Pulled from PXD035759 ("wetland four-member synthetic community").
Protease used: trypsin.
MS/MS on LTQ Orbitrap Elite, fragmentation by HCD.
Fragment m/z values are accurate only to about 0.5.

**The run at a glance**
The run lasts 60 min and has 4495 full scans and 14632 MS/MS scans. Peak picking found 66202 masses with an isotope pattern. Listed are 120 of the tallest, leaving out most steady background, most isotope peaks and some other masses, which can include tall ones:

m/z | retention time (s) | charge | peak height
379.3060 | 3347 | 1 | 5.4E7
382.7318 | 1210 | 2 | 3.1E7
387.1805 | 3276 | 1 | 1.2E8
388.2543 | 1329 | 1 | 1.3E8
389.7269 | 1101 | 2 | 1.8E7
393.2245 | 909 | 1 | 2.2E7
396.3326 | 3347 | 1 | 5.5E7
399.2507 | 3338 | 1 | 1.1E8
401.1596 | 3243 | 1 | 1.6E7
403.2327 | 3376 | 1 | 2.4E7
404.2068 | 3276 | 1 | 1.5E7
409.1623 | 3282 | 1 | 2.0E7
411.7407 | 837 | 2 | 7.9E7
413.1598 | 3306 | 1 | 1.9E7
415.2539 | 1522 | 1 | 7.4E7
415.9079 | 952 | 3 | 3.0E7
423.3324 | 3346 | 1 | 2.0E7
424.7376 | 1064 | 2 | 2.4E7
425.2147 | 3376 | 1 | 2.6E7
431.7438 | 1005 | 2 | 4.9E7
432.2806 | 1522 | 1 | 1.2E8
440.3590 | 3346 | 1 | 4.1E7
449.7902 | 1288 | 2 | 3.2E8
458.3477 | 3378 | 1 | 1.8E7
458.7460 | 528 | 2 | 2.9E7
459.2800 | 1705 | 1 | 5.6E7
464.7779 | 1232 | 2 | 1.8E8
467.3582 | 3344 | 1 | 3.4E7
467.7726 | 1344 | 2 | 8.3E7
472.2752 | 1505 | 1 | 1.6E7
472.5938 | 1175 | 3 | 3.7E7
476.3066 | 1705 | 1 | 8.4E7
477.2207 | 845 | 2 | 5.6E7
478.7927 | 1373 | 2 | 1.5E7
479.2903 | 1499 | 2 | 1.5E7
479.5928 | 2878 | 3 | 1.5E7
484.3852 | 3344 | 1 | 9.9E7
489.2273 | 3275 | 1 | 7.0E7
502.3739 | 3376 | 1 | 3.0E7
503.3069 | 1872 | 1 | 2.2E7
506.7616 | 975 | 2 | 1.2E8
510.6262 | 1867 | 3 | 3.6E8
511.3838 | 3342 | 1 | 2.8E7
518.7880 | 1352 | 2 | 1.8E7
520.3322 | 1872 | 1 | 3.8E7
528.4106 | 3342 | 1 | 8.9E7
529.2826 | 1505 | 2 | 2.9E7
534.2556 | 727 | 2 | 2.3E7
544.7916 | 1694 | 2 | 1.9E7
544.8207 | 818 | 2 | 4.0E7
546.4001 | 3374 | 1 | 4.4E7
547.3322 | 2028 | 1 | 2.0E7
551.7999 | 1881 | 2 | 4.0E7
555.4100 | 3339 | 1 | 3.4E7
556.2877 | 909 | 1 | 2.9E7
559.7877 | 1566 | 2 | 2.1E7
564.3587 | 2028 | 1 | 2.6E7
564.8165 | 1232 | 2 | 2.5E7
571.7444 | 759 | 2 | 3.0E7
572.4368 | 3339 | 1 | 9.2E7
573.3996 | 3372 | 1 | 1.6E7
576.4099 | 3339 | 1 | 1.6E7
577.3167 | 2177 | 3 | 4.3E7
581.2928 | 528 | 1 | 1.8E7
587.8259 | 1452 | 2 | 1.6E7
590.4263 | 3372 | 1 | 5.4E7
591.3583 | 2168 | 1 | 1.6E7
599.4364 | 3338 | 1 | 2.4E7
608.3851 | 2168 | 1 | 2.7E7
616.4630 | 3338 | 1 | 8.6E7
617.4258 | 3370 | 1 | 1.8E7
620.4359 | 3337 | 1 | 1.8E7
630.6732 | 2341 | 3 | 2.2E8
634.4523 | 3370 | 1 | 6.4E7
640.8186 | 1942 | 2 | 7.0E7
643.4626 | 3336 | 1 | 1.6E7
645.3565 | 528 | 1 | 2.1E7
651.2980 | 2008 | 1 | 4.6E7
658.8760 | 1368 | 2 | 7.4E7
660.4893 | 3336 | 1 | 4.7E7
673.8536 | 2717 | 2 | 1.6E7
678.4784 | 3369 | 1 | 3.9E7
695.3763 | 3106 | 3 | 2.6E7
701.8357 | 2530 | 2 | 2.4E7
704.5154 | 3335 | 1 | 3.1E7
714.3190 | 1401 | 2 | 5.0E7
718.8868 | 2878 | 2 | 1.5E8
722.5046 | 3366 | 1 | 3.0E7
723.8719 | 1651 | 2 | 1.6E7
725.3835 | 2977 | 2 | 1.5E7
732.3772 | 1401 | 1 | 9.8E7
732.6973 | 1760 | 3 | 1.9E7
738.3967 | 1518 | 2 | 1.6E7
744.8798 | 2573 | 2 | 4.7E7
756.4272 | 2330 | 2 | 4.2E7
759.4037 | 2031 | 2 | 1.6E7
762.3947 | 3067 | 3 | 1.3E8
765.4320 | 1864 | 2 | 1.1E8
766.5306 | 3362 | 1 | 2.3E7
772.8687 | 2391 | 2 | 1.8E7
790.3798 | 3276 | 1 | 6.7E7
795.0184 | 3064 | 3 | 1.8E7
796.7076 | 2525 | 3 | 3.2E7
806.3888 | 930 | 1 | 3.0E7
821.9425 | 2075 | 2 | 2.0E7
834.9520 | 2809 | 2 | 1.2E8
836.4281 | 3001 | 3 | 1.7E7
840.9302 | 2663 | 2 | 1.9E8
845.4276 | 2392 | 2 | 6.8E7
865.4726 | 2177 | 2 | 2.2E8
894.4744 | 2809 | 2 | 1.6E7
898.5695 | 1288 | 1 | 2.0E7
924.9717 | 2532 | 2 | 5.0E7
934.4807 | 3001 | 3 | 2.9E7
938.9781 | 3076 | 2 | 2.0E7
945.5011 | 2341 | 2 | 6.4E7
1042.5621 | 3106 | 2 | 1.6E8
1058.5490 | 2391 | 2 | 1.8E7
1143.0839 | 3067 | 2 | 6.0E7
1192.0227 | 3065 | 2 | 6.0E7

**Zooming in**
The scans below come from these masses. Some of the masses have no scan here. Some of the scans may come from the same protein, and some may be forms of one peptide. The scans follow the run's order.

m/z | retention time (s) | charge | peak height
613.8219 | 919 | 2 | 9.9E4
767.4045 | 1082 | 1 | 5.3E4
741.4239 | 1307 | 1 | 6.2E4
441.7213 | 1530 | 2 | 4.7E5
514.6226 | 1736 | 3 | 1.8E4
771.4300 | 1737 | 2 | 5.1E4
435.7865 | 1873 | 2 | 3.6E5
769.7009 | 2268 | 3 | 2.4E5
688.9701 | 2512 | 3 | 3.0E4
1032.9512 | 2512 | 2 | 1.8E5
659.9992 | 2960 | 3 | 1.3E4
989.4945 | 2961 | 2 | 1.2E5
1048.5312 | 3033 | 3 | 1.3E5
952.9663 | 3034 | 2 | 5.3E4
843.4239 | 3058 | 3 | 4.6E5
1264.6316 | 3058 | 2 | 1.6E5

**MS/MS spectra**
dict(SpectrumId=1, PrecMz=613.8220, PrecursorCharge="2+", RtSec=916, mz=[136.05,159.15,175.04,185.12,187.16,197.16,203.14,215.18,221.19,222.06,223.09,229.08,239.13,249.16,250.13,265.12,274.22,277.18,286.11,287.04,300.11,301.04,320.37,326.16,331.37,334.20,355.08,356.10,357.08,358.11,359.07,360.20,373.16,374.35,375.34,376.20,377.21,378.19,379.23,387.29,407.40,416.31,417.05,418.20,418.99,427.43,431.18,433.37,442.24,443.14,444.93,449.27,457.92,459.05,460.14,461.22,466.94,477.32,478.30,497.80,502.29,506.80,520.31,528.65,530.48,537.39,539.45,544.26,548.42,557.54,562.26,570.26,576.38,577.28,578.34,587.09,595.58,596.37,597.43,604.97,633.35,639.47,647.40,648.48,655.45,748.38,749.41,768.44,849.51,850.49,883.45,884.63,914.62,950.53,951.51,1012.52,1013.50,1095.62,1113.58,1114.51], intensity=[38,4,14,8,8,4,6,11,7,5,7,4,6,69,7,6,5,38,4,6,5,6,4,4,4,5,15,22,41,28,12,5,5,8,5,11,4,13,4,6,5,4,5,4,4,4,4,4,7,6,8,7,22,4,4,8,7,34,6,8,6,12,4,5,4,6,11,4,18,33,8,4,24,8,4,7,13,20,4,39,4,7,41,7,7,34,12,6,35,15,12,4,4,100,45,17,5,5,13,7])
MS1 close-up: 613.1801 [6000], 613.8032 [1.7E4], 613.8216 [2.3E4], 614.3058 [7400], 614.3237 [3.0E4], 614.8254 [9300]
Fragment assignments: {"175.04": "y(1)", "376.20": "y(3)", "477.32": "y(4)", "576.38": "y(5)", "647.40": "y(6)", "748.38": "y(7)", "849.51": "y(8)", "950.53": "y(9)", "1113.58": "y(10)", "557.54": "y(10) 2+", "277.18": "b(2)", "378.19": "b(3)", "1095.62": "y(10)-H2O", "548.42": "y(10)-H2O 2+", "461.22": "b(4)-H2O", "562.26": "b(5)-H2O", "633.35": "b(6)-H2O", "249.16": "a(2)", "604.97": "precursor-H2O 2+", "136.05": "Imm-Y", "377.21": "y(3) iso1", "379.23": "b(3) iso1", "478.30": "y(4) iso1", "577.28": "y(5) iso1", "648.48": "y(6) iso1", "749.41": "y(7) iso1", "850.49": "y(8) iso1", "951.51": "y(9) iso1", "1114.51": "y(10) iso1"}
Top candidate: IYTTTAVTSNR, 99%
Protein: cellulase (Ccel_0739, B8I7W0)

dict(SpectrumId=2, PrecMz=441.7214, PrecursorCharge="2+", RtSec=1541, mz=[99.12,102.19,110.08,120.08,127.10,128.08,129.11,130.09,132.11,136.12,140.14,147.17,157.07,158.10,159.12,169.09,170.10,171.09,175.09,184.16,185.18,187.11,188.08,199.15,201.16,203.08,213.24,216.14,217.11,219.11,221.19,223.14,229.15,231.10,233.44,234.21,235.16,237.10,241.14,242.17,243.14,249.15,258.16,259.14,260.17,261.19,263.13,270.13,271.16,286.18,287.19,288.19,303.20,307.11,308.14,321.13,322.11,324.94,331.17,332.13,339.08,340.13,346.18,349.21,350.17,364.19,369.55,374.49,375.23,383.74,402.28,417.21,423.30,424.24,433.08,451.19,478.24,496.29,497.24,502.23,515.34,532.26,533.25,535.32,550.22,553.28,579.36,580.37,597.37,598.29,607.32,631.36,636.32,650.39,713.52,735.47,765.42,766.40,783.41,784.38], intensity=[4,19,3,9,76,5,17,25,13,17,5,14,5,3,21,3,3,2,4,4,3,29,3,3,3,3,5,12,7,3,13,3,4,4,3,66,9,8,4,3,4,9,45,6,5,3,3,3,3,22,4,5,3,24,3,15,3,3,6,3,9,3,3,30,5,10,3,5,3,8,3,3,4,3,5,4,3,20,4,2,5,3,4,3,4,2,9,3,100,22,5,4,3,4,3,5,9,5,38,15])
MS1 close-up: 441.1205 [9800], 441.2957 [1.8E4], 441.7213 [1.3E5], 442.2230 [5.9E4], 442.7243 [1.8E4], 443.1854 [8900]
Fragment assignments: {"147.17": "y(1)", "234.21": "y(2)", "349.21": "y(3)", "496.29": "y(4)", "597.37": "y(5)", "783.41": "y(6)", "286.18": "b(2)", "129.11": "y(1)-H2O", "130.09": "y(1)-NH3", "216.14": "y(2)-H2O", "331.17": "y(3)-H2O", "478.24": "y(4)-H2O", "579.36": "y(5)-H2O", "765.42": "y(6)-H2O", "631.36": "b(5)-H2O", "258.16": "a(2)", "120.08": "Imm-F", "159.12": "Imm-W", "350.17": "y(3) iso1", "497.24": "y(4) iso1", "598.29": "y(5) iso1", "784.38": "y(6) iso1"}
Top candidate: VWTFDSK, 99%
Protein: cellulase (Ccel_0739, B8I7W0)

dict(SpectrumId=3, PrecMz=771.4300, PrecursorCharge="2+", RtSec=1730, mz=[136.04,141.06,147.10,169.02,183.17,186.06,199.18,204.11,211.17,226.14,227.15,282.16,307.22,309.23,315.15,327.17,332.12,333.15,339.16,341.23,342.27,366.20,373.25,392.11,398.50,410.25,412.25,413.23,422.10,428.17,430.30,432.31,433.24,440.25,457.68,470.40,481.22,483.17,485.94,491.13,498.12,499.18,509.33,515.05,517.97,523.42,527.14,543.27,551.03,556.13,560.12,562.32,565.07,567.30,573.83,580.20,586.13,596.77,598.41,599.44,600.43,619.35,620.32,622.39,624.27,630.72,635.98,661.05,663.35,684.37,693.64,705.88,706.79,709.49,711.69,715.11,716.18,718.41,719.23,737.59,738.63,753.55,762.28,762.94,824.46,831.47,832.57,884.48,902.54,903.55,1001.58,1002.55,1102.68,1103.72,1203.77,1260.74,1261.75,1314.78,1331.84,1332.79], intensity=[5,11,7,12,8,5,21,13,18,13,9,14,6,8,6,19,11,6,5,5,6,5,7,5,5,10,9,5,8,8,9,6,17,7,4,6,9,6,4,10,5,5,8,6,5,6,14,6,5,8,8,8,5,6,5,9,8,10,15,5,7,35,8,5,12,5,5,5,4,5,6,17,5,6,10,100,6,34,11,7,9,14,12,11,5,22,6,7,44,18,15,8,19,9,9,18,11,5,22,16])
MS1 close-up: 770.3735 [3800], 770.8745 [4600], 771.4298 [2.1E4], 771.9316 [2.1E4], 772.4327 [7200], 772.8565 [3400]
Fragment assignments: {"147.10": "y(1)", "204.11": "y(2)", "332.12": "y(4)", "433.24": "y(5)", "562.32": "y(6)", "619.35": "y(7)", "718.41": "y(8)", "831.47": "y(9)", "902.54": "y(10)", "1001.58": "y(11)", "1102.68": "y(12)", "1203.77": "y(13)", "1260.74": "y(14)", "1331.84": "y(15)", "715.11": "y(16) 2+", "211.17": "b(2)", "282.16": "b(3)", "339.16": "b(4)", "440.25": "b(5)", "824.46": "b(9)", "186.06": "y(2)-H2O", "315.15": "y(4)-NH3", "884.48": "y(10)-H2O", "1314.78": "y(15)-NH3", "523.42": "b(6)-H2O", "622.39": "b(7)-H2O", "183.17": "a(2)", "412.25": "a(5)", "762.28": "precursor-H2O 2+", "620.32": "y(7) iso1", "719.23": "y(8) iso1", "832.57": "y(9) iso1", "903.55": "y(10) iso1", "1002.55": "y(11) iso1", "1103.72": "y(12) iso1", "1261.75": "y(14) iso1", "1332.79": "y(15) iso1"}
Top candidate: IPAGTTVAIVGETGAGK, 99%
Protein: ABC transporter related (Ccel_1770, B8I2X8)

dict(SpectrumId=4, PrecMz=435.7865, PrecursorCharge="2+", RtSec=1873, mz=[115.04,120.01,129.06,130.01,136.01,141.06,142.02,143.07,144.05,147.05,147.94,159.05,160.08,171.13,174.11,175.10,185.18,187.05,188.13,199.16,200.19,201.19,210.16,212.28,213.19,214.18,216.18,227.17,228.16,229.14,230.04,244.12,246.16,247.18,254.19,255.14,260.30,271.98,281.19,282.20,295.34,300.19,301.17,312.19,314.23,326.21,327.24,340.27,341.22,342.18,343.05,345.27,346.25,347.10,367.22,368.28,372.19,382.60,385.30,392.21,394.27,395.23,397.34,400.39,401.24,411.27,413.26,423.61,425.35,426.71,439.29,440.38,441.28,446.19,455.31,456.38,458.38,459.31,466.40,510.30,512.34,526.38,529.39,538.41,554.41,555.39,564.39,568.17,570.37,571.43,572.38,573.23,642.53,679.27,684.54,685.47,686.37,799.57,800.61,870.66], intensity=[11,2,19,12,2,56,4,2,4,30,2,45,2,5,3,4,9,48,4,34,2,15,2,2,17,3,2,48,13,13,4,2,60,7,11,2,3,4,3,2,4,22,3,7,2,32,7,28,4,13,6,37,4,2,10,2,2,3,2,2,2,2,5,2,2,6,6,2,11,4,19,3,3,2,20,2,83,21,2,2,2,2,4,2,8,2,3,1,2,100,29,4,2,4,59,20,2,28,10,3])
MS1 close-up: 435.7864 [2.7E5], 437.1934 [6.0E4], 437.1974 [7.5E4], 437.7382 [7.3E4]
Fragment assignments: {"147.05": "y(1)", "246.16": "y(2)", "345.27": "y(3)", "458.38": "y(4)", "571.43": "y(5)", "684.54": "y(6)", "799.57": "y(7)", "187.05": "b(2)", "300.19": "b(3)", "413.26": "b(4)", "526.38": "b(5)", "129.06": "y(1)-H2O", "229.14": "y(2)-NH3", "554.41": "y(5)-NH3", "159.05": "a(2)", "385.30": "a(4)", "459.31": "y(4) iso1", "555.39": "y(5)-NH3 iso1", "572.38": "y(5) iso1", "685.47": "y(6) iso1", "800.61": "y(7) iso1"}
Top candidate: ADIILVVK, 99%
Protein: ABC transporter related (Ccel_1770, B8I2X8)

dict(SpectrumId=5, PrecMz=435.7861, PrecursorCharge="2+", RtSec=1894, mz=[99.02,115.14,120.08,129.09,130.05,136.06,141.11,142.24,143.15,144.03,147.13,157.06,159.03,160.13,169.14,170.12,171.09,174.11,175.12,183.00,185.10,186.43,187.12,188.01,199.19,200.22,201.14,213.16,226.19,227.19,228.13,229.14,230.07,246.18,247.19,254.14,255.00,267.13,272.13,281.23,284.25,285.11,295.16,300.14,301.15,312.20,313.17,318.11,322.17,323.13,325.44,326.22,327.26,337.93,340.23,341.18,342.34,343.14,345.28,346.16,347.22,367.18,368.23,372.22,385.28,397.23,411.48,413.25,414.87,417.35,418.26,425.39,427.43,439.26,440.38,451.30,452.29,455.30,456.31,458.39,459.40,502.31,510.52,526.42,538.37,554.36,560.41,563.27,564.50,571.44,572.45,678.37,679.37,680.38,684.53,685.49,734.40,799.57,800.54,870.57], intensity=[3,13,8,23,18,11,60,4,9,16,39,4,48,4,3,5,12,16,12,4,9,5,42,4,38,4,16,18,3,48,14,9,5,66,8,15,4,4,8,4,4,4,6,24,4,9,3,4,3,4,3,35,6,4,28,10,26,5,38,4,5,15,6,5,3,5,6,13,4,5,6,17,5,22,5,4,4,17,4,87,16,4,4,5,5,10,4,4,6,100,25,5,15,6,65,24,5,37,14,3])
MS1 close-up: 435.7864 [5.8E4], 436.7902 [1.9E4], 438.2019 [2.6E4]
Same precursor as scan 4 and at about the same time. Shared peaks include scan 4's b(5), y(1), y(2), y(3), y(4), y(5), y(6) and y(7).
Fragment assignments: {"147.13": "y(1)", "246.18": "y(2)", "345.28": "y(3)", "458.39": "y(4)", "571.44": "y(5)", "684.53": "y(6)", "799.57": "y(7)", "187.12": "b(2)", "300.14": "b(3)", "413.25": "b(4)", "526.42": "b(5)", "129.09": "y(1)-H2O", "169.14": "b(2)-H2O", "159.03": "a(2)", "272.13": "a(3)", "385.28": "a(4)", "459.40": "y(4) iso1", "572.45": "y(5) iso1", "685.49": "y(6) iso1", "800.54": "y(7) iso1"}
Top candidate: ADIILVVK, 99%
Protein: ABC transporter related (Ccel_1770, B8I2X8)

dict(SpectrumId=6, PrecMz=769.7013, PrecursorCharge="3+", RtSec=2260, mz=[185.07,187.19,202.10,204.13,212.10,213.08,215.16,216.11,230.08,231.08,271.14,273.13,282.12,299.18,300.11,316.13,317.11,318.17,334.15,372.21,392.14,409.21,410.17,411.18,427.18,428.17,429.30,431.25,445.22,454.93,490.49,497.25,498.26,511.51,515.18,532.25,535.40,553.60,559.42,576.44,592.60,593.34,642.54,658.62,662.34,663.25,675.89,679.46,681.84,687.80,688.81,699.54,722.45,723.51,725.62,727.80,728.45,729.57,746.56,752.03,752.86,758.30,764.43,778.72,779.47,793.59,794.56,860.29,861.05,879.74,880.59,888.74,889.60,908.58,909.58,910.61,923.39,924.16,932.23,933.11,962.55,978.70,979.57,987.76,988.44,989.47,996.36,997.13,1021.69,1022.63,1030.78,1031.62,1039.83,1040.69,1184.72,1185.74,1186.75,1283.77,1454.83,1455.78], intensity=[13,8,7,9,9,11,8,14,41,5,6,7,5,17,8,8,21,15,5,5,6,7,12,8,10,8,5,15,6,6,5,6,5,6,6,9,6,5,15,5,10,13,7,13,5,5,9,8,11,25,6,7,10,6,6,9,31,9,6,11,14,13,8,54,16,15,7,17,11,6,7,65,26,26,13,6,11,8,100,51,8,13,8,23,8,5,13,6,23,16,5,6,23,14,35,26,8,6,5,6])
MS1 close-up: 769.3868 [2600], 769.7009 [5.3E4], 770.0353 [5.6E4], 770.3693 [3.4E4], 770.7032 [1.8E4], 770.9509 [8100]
Fragment assignments: {"204.13": "y(2)", "431.25": "y(4)", "216.11": "y(4) 2+", "559.42": "y(5)", "722.45": "y(6)", "908.58": "y(8)", "454.93": "y(8) 2+", "1021.69": "y(9)", "511.51": "y(9) 2+", "1184.72": "y(10)", "1283.77": "y(11)", "642.54": "y(11) 2+", "699.54": "y(12) 2+", "1454.83": "y(13)", "727.80": "y(13) 2+", "778.72": "y(14) 2+", "860.29": "y(15) 2+", "888.74": "y(16) 2+", "932.23": "y(17) 2+", "996.36": "y(18) 2+", "1039.83": "y(19) 2+", "230.08": "b(2)", "317.11": "b(3)", "445.22": "b(4)", "532.25": "b(5)", "758.30": "b(14) 2+", "187.19": "y(2)-NH3", "212.10": "b(2)-H2O", "213.08": "b(2)-NH3", "299.18": "b(3)-H2O", "515.18": "b(5)-NH3", "202.10": "a(2)", "793.59": "y(7) or b(15) 2+", "723.51": "y(6) iso1", "909.58": "y(8) iso1", "1022.63": "y(9) iso1", "1185.74": "y(10) iso1"}
Top candidate: DNSQSGYTGNVYLDAYKLNGK, 99%
Protein: cellulase (Ccel_0739, B8I7W0)

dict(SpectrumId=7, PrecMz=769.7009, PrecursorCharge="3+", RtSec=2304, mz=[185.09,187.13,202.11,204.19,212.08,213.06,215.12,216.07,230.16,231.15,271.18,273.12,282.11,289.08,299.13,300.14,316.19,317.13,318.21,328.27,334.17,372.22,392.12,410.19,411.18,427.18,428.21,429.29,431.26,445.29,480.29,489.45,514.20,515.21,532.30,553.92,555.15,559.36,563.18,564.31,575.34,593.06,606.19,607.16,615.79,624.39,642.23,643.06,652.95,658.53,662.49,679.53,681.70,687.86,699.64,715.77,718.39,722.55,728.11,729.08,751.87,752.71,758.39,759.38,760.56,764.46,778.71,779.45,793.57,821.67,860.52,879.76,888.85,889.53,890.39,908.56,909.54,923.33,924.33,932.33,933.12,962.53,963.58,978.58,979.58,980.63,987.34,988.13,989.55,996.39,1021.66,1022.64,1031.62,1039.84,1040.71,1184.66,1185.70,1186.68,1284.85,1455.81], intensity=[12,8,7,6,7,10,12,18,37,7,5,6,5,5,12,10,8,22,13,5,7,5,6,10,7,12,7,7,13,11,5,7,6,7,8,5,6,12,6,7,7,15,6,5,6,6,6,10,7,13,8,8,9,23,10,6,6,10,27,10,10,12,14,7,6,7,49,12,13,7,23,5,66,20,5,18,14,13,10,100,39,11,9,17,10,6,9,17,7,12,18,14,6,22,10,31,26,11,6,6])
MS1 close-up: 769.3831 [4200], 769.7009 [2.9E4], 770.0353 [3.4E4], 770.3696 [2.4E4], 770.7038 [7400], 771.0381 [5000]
Same precursor as scan 6. Shared peaks include that scan's y(10), y(12) 2+, y(13) 2+, y(14) 2+, y(16) 2+, y(17) 2+, y(18) 2+ and y(19) 2+.
Fragment assignments: {"204.19": "y(2)", "318.21": "y(3)", "431.26": "y(4)", "559.36": "y(5)", "722.55": "y(6)", "793.57": "y(7)", "908.56": "y(8)", "1021.66": "y(9)", "1184.66": "y(10)", "593.06": "y(10) 2+", "699.64": "y(12) 2+", "728.11": "y(13) 2+", "778.71": "y(14) 2+", "888.85": "y(16) 2+", "932.33": "y(17) 2+", "996.39": "y(18) 2+", "1039.84": "y(19) 2+", "230.16": "b(2)", "317.13": "b(3)", "445.29": "b(4)", "532.30": "b(5)", "187.13": "y(2)-NH3", "212.08": "b(2)-H2O", "213.06": "b(2)-NH3", "299.13": "b(3)-H2O", "427.18": "b(4)-H2O", "514.20": "b(5)-H2O", "515.21": "b(5)-NH3", "202.11": "a(2)", "289.08": "a(3)", "1022.64": "y(9) iso1", "1185.70": "y(10) iso1"}
Top candidate: DNSQSGYTGNVYLDAYKLNGK, 99%
Protein: cellulase (Ccel_0739, B8I7W0)

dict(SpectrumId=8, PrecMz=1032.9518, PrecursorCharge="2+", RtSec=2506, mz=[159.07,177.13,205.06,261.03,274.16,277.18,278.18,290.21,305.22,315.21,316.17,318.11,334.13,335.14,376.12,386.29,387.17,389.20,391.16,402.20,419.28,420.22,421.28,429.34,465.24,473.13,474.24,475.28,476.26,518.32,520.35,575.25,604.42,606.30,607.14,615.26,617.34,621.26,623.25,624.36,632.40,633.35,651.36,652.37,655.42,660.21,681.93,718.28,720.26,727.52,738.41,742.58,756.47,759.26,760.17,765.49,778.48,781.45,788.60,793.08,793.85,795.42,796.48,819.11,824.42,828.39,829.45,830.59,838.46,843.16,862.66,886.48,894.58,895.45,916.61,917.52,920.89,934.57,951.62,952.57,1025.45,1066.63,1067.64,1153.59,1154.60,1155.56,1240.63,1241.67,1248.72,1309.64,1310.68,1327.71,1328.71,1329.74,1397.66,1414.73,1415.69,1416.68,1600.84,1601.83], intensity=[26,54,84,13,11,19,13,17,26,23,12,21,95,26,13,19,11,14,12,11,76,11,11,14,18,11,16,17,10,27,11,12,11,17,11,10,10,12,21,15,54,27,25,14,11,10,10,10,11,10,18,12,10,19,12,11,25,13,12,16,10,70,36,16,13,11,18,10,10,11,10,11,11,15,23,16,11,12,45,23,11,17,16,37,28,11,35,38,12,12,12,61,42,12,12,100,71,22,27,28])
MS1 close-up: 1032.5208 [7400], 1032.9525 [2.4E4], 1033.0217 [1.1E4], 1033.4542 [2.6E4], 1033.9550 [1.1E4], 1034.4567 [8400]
Fragment assignments: {"305.22": "y(3)", "419.28": "y(4)", "518.32": "y(5)", "632.40": "y(6)", "795.42": "y(7)", "894.58": "y(8)", "951.62": "y(9)", "1066.63": "y(10)", "1153.59": "y(11)", "1240.63": "y(12)", "1327.71": "y(13)", "1414.73": "y(14)", "1600.84": "y(15)", "205.06": "b(2)", "334.13": "b(3)", "465.24": "b(4)", "651.36": "b(5)", "738.41": "b(6)", "402.20": "y(4)-NH3", "1309.64": "y(13)-H2O", "1310.68": "y(13)-NH3", "1397.66": "y(14)-NH3", "720.26": "b(6)-H2O", "177.13": "a(2)", "623.25": "a(5)", "159.07": "Imm-W", "420.22": "y(4) iso1", "796.48": "y(7) iso1", "952.57": "y(9) iso1", "1154.60": "y(11) iso1", "1328.71": "y(13) iso1", "1415.69": "y(14) iso1", "1601.83": "y(15) iso1"}
Top candidate: GFEMWSSSSDGVYNVNGTK, 99%
Protein: cellulase (Ccel_0739, B8I7W0)

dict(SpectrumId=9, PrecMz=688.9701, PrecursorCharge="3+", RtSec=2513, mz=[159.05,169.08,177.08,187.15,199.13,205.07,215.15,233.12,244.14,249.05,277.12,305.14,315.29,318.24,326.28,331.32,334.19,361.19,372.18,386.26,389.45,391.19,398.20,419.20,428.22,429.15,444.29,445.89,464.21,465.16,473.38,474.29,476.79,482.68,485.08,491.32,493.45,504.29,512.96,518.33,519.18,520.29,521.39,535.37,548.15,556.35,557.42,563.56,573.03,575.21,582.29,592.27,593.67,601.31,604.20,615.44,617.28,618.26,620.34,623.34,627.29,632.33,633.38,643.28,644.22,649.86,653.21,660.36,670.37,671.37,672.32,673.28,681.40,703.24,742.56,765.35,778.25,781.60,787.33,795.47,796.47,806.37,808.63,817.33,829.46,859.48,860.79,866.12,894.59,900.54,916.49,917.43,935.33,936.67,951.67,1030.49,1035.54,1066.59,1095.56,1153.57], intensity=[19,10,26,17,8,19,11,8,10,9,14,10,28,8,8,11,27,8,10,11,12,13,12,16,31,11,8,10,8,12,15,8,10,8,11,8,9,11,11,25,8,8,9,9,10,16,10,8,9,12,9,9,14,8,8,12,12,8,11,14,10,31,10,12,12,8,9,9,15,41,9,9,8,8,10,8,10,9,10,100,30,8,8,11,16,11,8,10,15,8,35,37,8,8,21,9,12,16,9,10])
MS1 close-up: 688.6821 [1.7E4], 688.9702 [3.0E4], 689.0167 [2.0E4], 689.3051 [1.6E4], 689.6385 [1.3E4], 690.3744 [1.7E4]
The same neutral mass as scan 8, at another charge and at about the same time. Recurring here: that scan's y(4), y(5), y(6), y(7), y(8), y(9), y(10) and y(11).
Fragment assignments: {"305.14": "y(3)", "419.20": "y(4)", "518.33": "y(5)", "632.33": "y(6)", "795.47": "y(7)", "894.59": "y(8)", "951.67": "y(9)", "1066.59": "y(10)", "1153.57": "y(11)", "205.07": "b(2)", "334.19": "b(3)", "465.16": "b(4)", "233.12": "b(4) 2+", "326.28": "b(5) 2+", "187.15": "b(2)-H2O", "491.32": "b(9)-H2O 2+", "900.54": "b(17)-H2O 2+", "177.08": "a(2)", "159.05": "Imm-W", "519.18": "y(5) iso1", "633.38": "y(6) iso1", "796.47": "y(7) iso1"}
Top candidate: GFEMWSSSSDGVYNVNGTK, 99%
Protein: cellulase (Ccel_0739, B8I7W0)

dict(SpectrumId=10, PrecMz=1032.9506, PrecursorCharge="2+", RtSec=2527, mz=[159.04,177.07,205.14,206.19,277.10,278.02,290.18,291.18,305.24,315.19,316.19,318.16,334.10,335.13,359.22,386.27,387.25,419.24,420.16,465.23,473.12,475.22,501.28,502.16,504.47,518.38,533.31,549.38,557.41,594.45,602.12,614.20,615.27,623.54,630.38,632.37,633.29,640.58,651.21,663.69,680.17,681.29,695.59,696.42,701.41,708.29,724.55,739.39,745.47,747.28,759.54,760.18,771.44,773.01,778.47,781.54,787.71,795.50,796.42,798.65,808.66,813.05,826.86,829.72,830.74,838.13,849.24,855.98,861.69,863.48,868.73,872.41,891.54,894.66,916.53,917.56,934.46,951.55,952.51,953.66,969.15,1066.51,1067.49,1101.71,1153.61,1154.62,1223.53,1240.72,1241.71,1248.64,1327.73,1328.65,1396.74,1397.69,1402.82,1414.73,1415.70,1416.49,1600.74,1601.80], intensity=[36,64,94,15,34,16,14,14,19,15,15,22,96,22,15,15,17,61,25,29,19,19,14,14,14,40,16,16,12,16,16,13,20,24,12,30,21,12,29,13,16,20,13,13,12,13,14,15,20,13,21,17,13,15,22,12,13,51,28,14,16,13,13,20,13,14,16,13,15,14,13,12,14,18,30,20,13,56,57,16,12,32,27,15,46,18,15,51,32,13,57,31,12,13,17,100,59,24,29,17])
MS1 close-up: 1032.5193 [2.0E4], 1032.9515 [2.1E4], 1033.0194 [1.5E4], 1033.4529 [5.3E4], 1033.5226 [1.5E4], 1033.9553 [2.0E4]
The same neutral mass as scan 9, at another charge and at about the same time. Shared peaks include that scan's y(4), y(5), y(6), y(7), y(8), y(9), y(10) and y(11).
Fragment assignments: {"305.24": "y(3)", "419.24": "y(4)", "518.38": "y(5)", "632.37": "y(6)", "795.50": "y(7)", "894.66": "y(8)", "951.55": "y(9)", "1066.51": "y(10)", "1153.61": "y(11)", "1240.72": "y(12)", "1327.73": "y(13)", "1414.73": "y(14)", "1600.74": "y(15)", "205.14": "b(2)", "334.10": "b(3)", "465.23": "b(4)", "651.21": "b(5)", "501.28": "y(5)-NH3", "778.47": "y(7)-NH3", "1397.69": "y(14)-NH3", "177.07": "a(2)", "159.04": "Imm-W", "796.42": "y(7) iso1", "1067.49": "y(10) iso1", "1154.62": "y(11) iso1", "1241.71": "y(12) iso1", "1328.65": "y(13) iso1", "1415.70": "y(14) iso1", "1601.80": "y(15) iso1"}
Top candidate: GFEMWSSSSDGVYNVNGTK, 99%
Protein: cellulase (Ccel_0739, B8I7W0)

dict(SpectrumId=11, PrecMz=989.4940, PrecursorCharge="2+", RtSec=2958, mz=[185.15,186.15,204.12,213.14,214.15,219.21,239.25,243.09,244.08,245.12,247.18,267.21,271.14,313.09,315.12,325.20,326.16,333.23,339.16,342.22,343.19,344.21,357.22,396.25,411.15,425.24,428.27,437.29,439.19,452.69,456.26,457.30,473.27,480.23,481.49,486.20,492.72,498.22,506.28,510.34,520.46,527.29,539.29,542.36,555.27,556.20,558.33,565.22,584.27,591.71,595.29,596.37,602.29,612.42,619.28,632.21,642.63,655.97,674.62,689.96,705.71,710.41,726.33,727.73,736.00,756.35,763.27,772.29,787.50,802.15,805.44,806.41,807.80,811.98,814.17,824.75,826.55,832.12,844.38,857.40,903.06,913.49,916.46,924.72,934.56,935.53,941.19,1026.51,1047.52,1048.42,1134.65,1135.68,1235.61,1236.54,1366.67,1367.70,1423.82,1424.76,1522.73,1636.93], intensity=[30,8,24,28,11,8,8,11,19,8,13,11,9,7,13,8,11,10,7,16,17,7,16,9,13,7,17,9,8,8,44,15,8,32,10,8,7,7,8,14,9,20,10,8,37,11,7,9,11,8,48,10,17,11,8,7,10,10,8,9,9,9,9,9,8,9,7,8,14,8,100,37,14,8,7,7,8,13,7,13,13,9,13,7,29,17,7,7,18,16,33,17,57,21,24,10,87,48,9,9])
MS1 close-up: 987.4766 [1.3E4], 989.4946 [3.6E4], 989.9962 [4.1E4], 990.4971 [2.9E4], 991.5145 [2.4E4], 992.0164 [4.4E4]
Fragment assignments: {"204.12": "y(2)", "333.23": "y(3)", "480.23": "y(4)", "595.29": "y(5)", "805.44": "y(7)", "934.56": "y(8)", "1047.52": "y(9)", "1134.65": "y(10)", "1235.61": "y(11)", "1366.67": "y(12)", "1423.82": "y(13)", "1522.73": "y(14)", "1636.93": "y(15)", "213.14": "b(2)", "342.22": "b(3)", "456.26": "b(4)", "555.27": "b(5)", "612.42": "b(6)", "844.38": "b(8)", "916.46": "y(8)-H2O", "439.19": "b(4)-NH3", "726.33": "b(7)-NH3", "826.55": "b(8)-H2O", "913.49": "b(9)-H2O", "1026.51": "b(10)-H2O", "185.15": "a(2)", "428.27": "a(4)", "527.29": "a(5)", "584.27": "a(6)", "457.30": "b(4) iso1", "556.20": "b(5) iso1", "596.37": "y(5) iso1", "806.41": "y(7) iso1", "935.53": "y(8) iso1", "1135.68": "y(10) iso1", "1236.54": "y(11) iso1", "1367.70": "y(12) iso1", "1424.76": "y(13) iso1"}
Top candidate: VLENVGMTSIEPIDFEGK, 99%
Protein: Saccharopine dehydrogenase (Ccel_1128, B8HZY6)

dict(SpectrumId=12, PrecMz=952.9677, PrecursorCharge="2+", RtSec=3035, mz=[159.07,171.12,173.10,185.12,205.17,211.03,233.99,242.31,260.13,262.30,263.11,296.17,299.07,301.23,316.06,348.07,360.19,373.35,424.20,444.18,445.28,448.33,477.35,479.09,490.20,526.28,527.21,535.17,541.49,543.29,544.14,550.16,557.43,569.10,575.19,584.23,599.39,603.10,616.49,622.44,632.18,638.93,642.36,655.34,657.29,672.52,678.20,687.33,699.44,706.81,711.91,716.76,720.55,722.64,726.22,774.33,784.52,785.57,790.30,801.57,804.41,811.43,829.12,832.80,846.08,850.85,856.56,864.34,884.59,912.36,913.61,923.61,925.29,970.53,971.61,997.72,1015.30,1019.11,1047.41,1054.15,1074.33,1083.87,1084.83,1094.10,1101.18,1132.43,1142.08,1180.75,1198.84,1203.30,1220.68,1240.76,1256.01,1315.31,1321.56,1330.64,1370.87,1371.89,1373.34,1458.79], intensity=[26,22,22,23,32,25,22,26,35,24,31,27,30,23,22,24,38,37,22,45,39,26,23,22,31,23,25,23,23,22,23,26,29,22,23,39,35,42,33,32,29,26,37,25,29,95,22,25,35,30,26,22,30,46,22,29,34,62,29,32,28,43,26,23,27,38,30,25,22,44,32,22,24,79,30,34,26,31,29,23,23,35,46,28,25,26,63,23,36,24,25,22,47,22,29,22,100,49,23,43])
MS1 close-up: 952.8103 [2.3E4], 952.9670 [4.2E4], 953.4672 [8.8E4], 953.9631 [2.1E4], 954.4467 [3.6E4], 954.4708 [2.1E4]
Fragment assignments: {"260.13": "y(2)", "373.35": "y(3)", "444.18": "y(4)", "557.43": "y(5)", "672.52": "y(6)", "785.57": "y(7)", "856.56": "y(8)", "970.53": "y(9)", "1083.87": "y(10)", "1198.84": "y(11)", "1256.01": "y(12)", "1370.87": "y(13)", "448.33": "b(4)", "535.17": "b(5)", "242.31": "y(2)-H2O", "1180.75": "y(11)-H2O", "316.06": "b(3)-H2O", "632.18": "b(6)-H2O", "804.41": "b(8)-H2O", "1330.64": "b(13)-H2O", "159.07": "a(2)", "971.61": "y(9) iso1", "1371.89": "y(13) iso1"}
Top candidate: ADM[+15.9949]NSDGDINALDLALLK, 99%
Protein: cellulase (Ccel_0739, B8I7W0)

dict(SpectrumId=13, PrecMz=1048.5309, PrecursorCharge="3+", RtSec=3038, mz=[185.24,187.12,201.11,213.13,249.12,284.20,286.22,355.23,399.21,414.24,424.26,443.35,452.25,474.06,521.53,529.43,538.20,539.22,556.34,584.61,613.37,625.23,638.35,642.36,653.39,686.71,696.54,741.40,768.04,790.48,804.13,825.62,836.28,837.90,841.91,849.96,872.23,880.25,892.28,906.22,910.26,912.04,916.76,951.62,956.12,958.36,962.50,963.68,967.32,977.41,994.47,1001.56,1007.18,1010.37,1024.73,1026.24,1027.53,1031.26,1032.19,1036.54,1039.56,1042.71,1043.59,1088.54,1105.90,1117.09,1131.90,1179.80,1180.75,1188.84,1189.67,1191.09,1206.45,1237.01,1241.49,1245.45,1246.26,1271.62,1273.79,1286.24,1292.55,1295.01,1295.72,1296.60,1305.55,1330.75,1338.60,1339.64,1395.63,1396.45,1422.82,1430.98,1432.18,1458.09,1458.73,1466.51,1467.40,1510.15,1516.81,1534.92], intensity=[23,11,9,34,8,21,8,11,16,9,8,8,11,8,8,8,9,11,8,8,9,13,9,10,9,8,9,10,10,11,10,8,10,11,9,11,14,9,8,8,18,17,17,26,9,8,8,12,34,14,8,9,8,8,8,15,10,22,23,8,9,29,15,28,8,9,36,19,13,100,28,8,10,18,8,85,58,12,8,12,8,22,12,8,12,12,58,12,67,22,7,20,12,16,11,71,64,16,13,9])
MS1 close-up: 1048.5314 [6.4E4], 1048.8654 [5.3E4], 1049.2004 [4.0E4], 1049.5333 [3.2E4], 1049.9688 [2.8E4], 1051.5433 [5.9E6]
Fragment assignments: {"790.48": "y(7)", "962.50": "y(9)", "910.26": "y(18) 2+", "967.32": "y(19) 2+", "1131.90": "y(22) 2+", "1188.84": "y(23) 2+", "1245.45": "y(24) 2+", "1295.01": "y(25) 2+", "1338.60": "y(26) 2+", "1395.63": "y(27) 2+", "1430.98": "y(28) 2+", "1466.51": "y(29) 2+", "213.13": "b(2)", "284.20": "b(3)", "355.23": "b(4)", "556.34": "b(6)", "1001.56": "y(10)-H2O", "452.25": "b(5)-NH3", "539.22": "b(6)-NH3", "638.35": "b(7)-NH3", "951.62": "b(10)-H2O", "185.24": "a(2)", "1042.71": "precursor-H2O 3+"}
Top candidate: IVAANSVINSLENGLDTNIGEGGDRLSTGEK, 90%
Protein: ABC transporter related (Ccel_1770, B8I2X8)

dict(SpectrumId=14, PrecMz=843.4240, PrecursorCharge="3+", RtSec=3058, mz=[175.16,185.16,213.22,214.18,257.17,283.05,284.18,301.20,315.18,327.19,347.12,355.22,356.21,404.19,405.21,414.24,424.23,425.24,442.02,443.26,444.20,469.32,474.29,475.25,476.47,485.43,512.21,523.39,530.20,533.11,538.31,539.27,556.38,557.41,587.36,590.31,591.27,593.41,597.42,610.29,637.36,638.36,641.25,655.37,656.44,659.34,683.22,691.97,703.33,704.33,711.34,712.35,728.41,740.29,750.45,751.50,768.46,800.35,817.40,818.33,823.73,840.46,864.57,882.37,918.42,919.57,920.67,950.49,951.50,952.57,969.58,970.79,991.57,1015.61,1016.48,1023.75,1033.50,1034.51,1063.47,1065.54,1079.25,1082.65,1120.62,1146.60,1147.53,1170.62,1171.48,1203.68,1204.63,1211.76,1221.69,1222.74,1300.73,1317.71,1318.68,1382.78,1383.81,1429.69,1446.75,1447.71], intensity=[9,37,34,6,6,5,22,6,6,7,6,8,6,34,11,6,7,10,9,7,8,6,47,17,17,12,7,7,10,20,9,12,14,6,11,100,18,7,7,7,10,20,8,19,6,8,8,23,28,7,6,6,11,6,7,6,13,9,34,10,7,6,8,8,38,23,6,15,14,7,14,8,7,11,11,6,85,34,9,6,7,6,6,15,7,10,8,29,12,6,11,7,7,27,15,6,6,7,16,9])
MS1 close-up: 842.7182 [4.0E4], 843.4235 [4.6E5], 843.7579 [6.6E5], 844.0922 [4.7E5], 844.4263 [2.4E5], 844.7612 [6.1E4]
Relative to scan 13, the neutral mass is about 615.32 Da lighter. Shared peaks include scan 13's b(2), b(3), b(4) and b(6). Moved by the same mass, divided by the ion's charge: scan 13's y(7) to 175.16 (y(1) here), y(9) to 347.12 (y(3) here), y(19) 2+ to 659.34 (y(13) 2+ here).
Fragment assignments: {"175.16": "y(1)", "347.12": "y(3)", "404.19": "y(4)", "590.31": "y(6)", "703.33": "y(7)", "817.40": "y(8)", "918.42": "y(9)", "1033.50": "y(10)", "1146.60": "y(11)", "1203.68": "y(12)", "1317.71": "y(13)", "659.34": "y(13) 2+", "1446.75": "y(14)", "213.22": "b(2)", "284.18": "b(3)", "355.22": "b(4)", "469.32": "b(5)", "556.38": "b(6)", "655.37": "b(7)", "768.46": "b(8)", "969.58": "b(10)", "485.43": "b(10) 2+", "1082.65": "b(11)", "1211.76": "b(12)", "1382.78": "b(14)", "691.97": "b(14) 2+", "1063.47": "b(21) 2+", "800.35": "y(8)-NH3", "593.41": "y(12)-H2O 2+", "1429.69": "y(14)-NH3", "538.31": "b(6)-H2O", "539.27": "b(6)-NH3", "637.36": "b(7)-H2O", "638.36": "b(7)-NH3", "750.45": "b(8)-H2O", "864.57": "b(9)-H2O", "1065.54": "b(11)-NH3", "597.42": "b(12)-H2O 2+", "185.16": "a(2)", "405.21": "y(4) iso1", "557.41": "b(6) iso1", "591.27": "y(6) iso1", "656.44": "b(7) iso1", "704.33": "y(7) iso1", "818.33": "y(8) iso1", "919.57": "y(9) iso1", "1034.51": "y(10) iso1", "1147.53": "y(11) iso1", "1204.63": "y(12) iso1", "1318.68": "y(13) iso1", "1383.81": "b(14) iso1", "1447.71": "y(14) iso1"}
Top candidate: IVAANSVINSLENGLDTNIGEGGDR, 99%
Protein: ABC transporter related (Ccel_1770, B8I2X8)

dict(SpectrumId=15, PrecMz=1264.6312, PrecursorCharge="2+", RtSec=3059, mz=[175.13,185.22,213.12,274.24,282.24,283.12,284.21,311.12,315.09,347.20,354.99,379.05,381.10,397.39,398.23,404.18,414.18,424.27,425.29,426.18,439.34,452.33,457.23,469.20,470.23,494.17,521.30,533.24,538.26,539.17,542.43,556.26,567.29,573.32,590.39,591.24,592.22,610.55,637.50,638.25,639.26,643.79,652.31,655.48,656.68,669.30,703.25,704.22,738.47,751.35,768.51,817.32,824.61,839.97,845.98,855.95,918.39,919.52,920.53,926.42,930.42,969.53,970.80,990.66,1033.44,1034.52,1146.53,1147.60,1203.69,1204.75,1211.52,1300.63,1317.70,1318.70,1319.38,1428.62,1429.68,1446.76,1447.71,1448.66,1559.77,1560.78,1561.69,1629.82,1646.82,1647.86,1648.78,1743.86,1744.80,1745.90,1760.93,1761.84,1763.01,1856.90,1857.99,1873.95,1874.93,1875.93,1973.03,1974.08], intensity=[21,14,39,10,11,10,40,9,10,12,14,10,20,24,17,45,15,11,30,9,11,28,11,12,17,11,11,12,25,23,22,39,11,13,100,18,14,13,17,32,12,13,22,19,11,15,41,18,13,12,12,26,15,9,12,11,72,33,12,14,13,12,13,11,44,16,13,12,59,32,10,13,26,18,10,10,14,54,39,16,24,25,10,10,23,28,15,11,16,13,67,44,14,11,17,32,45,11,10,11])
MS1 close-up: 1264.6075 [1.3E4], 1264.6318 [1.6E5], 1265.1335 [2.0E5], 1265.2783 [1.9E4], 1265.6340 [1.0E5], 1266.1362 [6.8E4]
Same neutral mass as scan 14, in a different charge state and at about the same time. Recurring here: scan 14's y(7), y(8), y(9), y(10), y(11), y(12), y(13) and y(14).
Fragment assignments: {"175.13": "y(1)", "347.20": "y(3)", "404.18": "y(4)", "533.24": "y(5)", "590.39": "y(6)", "703.25": "y(7)", "817.32": "y(8)", "918.39": "y(9)", "1033.44": "y(10)", "1146.53": "y(11)", "1203.69": "y(12)", "1317.70": "y(13)", "1446.76": "y(14)", "1559.77": "y(15)", "1646.82": "y(16)", "1760.93": "y(17)", "1873.95": "y(18)", "1973.03": "y(19)", "213.12": "b(2)", "284.21": "b(3)", "354.99": "b(4)", "469.20": "b(5)", "556.26": "b(6)", "655.48": "b(7)", "768.51": "b(8)", "969.53": "b(10)", "1211.52": "b(12)", "573.32": "y(6)-NH3", "1300.63": "y(13)-NH3", "1428.62": "y(14)-H2O", "1429.68": "y(14)-NH3", "1629.82": "y(16)-NH3", "1743.86": "y(17)-NH3", "1856.90": "y(18)-NH3", "452.33": "b(5)-NH3", "538.26": "b(6)-H2O", "637.50": "b(7)-H2O", "638.25": "b(7)-NH3", "751.35": "b(8)-NH3", "185.22": "a(2)", "591.24": "y(6) iso1", "639.26": "b(7)-NH3 iso1", "704.22": "y(7) iso1", "919.52": "y(9) iso1", "1034.52": "y(10) iso1", "1147.60": "y(11) iso1", "1204.75": "y(12) iso1", "1318.70": "y(13) iso1", "1447.71": "y(14) iso1", "1560.78": "y(15) iso1", "1647.86": "y(16) iso1", "1761.84": "y(17) iso1", "1874.93": "y(18) iso1", "1974.08": "y(19) iso1"}
Top candidate: IVAANSVINSLENGLDTNIGEGGDR, 99%
Protein: ABC transporter related (Ccel_1770, B8I2X8)

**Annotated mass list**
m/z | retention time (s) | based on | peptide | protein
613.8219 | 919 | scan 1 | IYTTTAVTSNR | cellulase (B8I7W0)
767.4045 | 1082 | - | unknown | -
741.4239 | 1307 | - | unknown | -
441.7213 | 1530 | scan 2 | VWTFDSK | cellulase (B8I7W0)
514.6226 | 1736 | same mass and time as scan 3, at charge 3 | IPAGTTVAIVGETGAGK | ABC transporter related (B8I2X8)
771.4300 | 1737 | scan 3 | IPAGTTVAIVGETGAGK | ABC transporter related (B8I2X8)
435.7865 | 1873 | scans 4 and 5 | ADIILVVK | ABC transporter related (B8I2X8)
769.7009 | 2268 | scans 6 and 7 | DNSQSGYTGNVYLDAYKLNGK | cellulase (B8I7W0)
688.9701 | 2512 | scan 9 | GFEMWSSSSDGVYNVNGTK | cellulase (B8I7W0)
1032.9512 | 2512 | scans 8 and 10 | GFEMWSSSSDGVYNVNGTK | cellulase (B8I7W0)
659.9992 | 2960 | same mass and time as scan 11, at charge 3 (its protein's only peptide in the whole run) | VLENVGMTSIEPIDFEGK | Saccharopine dehydrogenase (B8HZY6) (rests on one peptide)
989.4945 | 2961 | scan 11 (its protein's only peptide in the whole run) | VLENVGMTSIEPIDFEGK | Saccharopine dehydrogenase (B8HZY6) (rests on one peptide)
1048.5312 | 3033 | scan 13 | IVAANSVINSLENGLDTNIGEGGDRLSTGEK | ABC transporter related (B8I2X8)
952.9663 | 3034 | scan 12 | ADM[+15.9949]NSDGDINALDLALLK | cellulase (B8I7W0)
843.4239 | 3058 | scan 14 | IVAANSVINSLENGLDTNIGEGGDR | ABC transporter related (B8I2X8)
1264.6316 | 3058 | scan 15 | IVAANSVINSLENGLDTNIGEGGDR | ABC transporter related (B8I2X8)

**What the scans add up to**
- Scans 1, 2, 6, 7, 8, 9, 10 and 12: 5 peptides of cellulase (Ccel_0739, B8I7W0). These scans cover residues 170-190, 336-342, 456-474, 557-567 and 654-671 of its 676 residues.
- Scans 3, 4, 5, 13, 14 and 15: 4 peptides of ABC transporter related (Ccel_1770, B8I2X8). These scans cover residues 385-401, 474-504 and 563-570 of its 610 residues.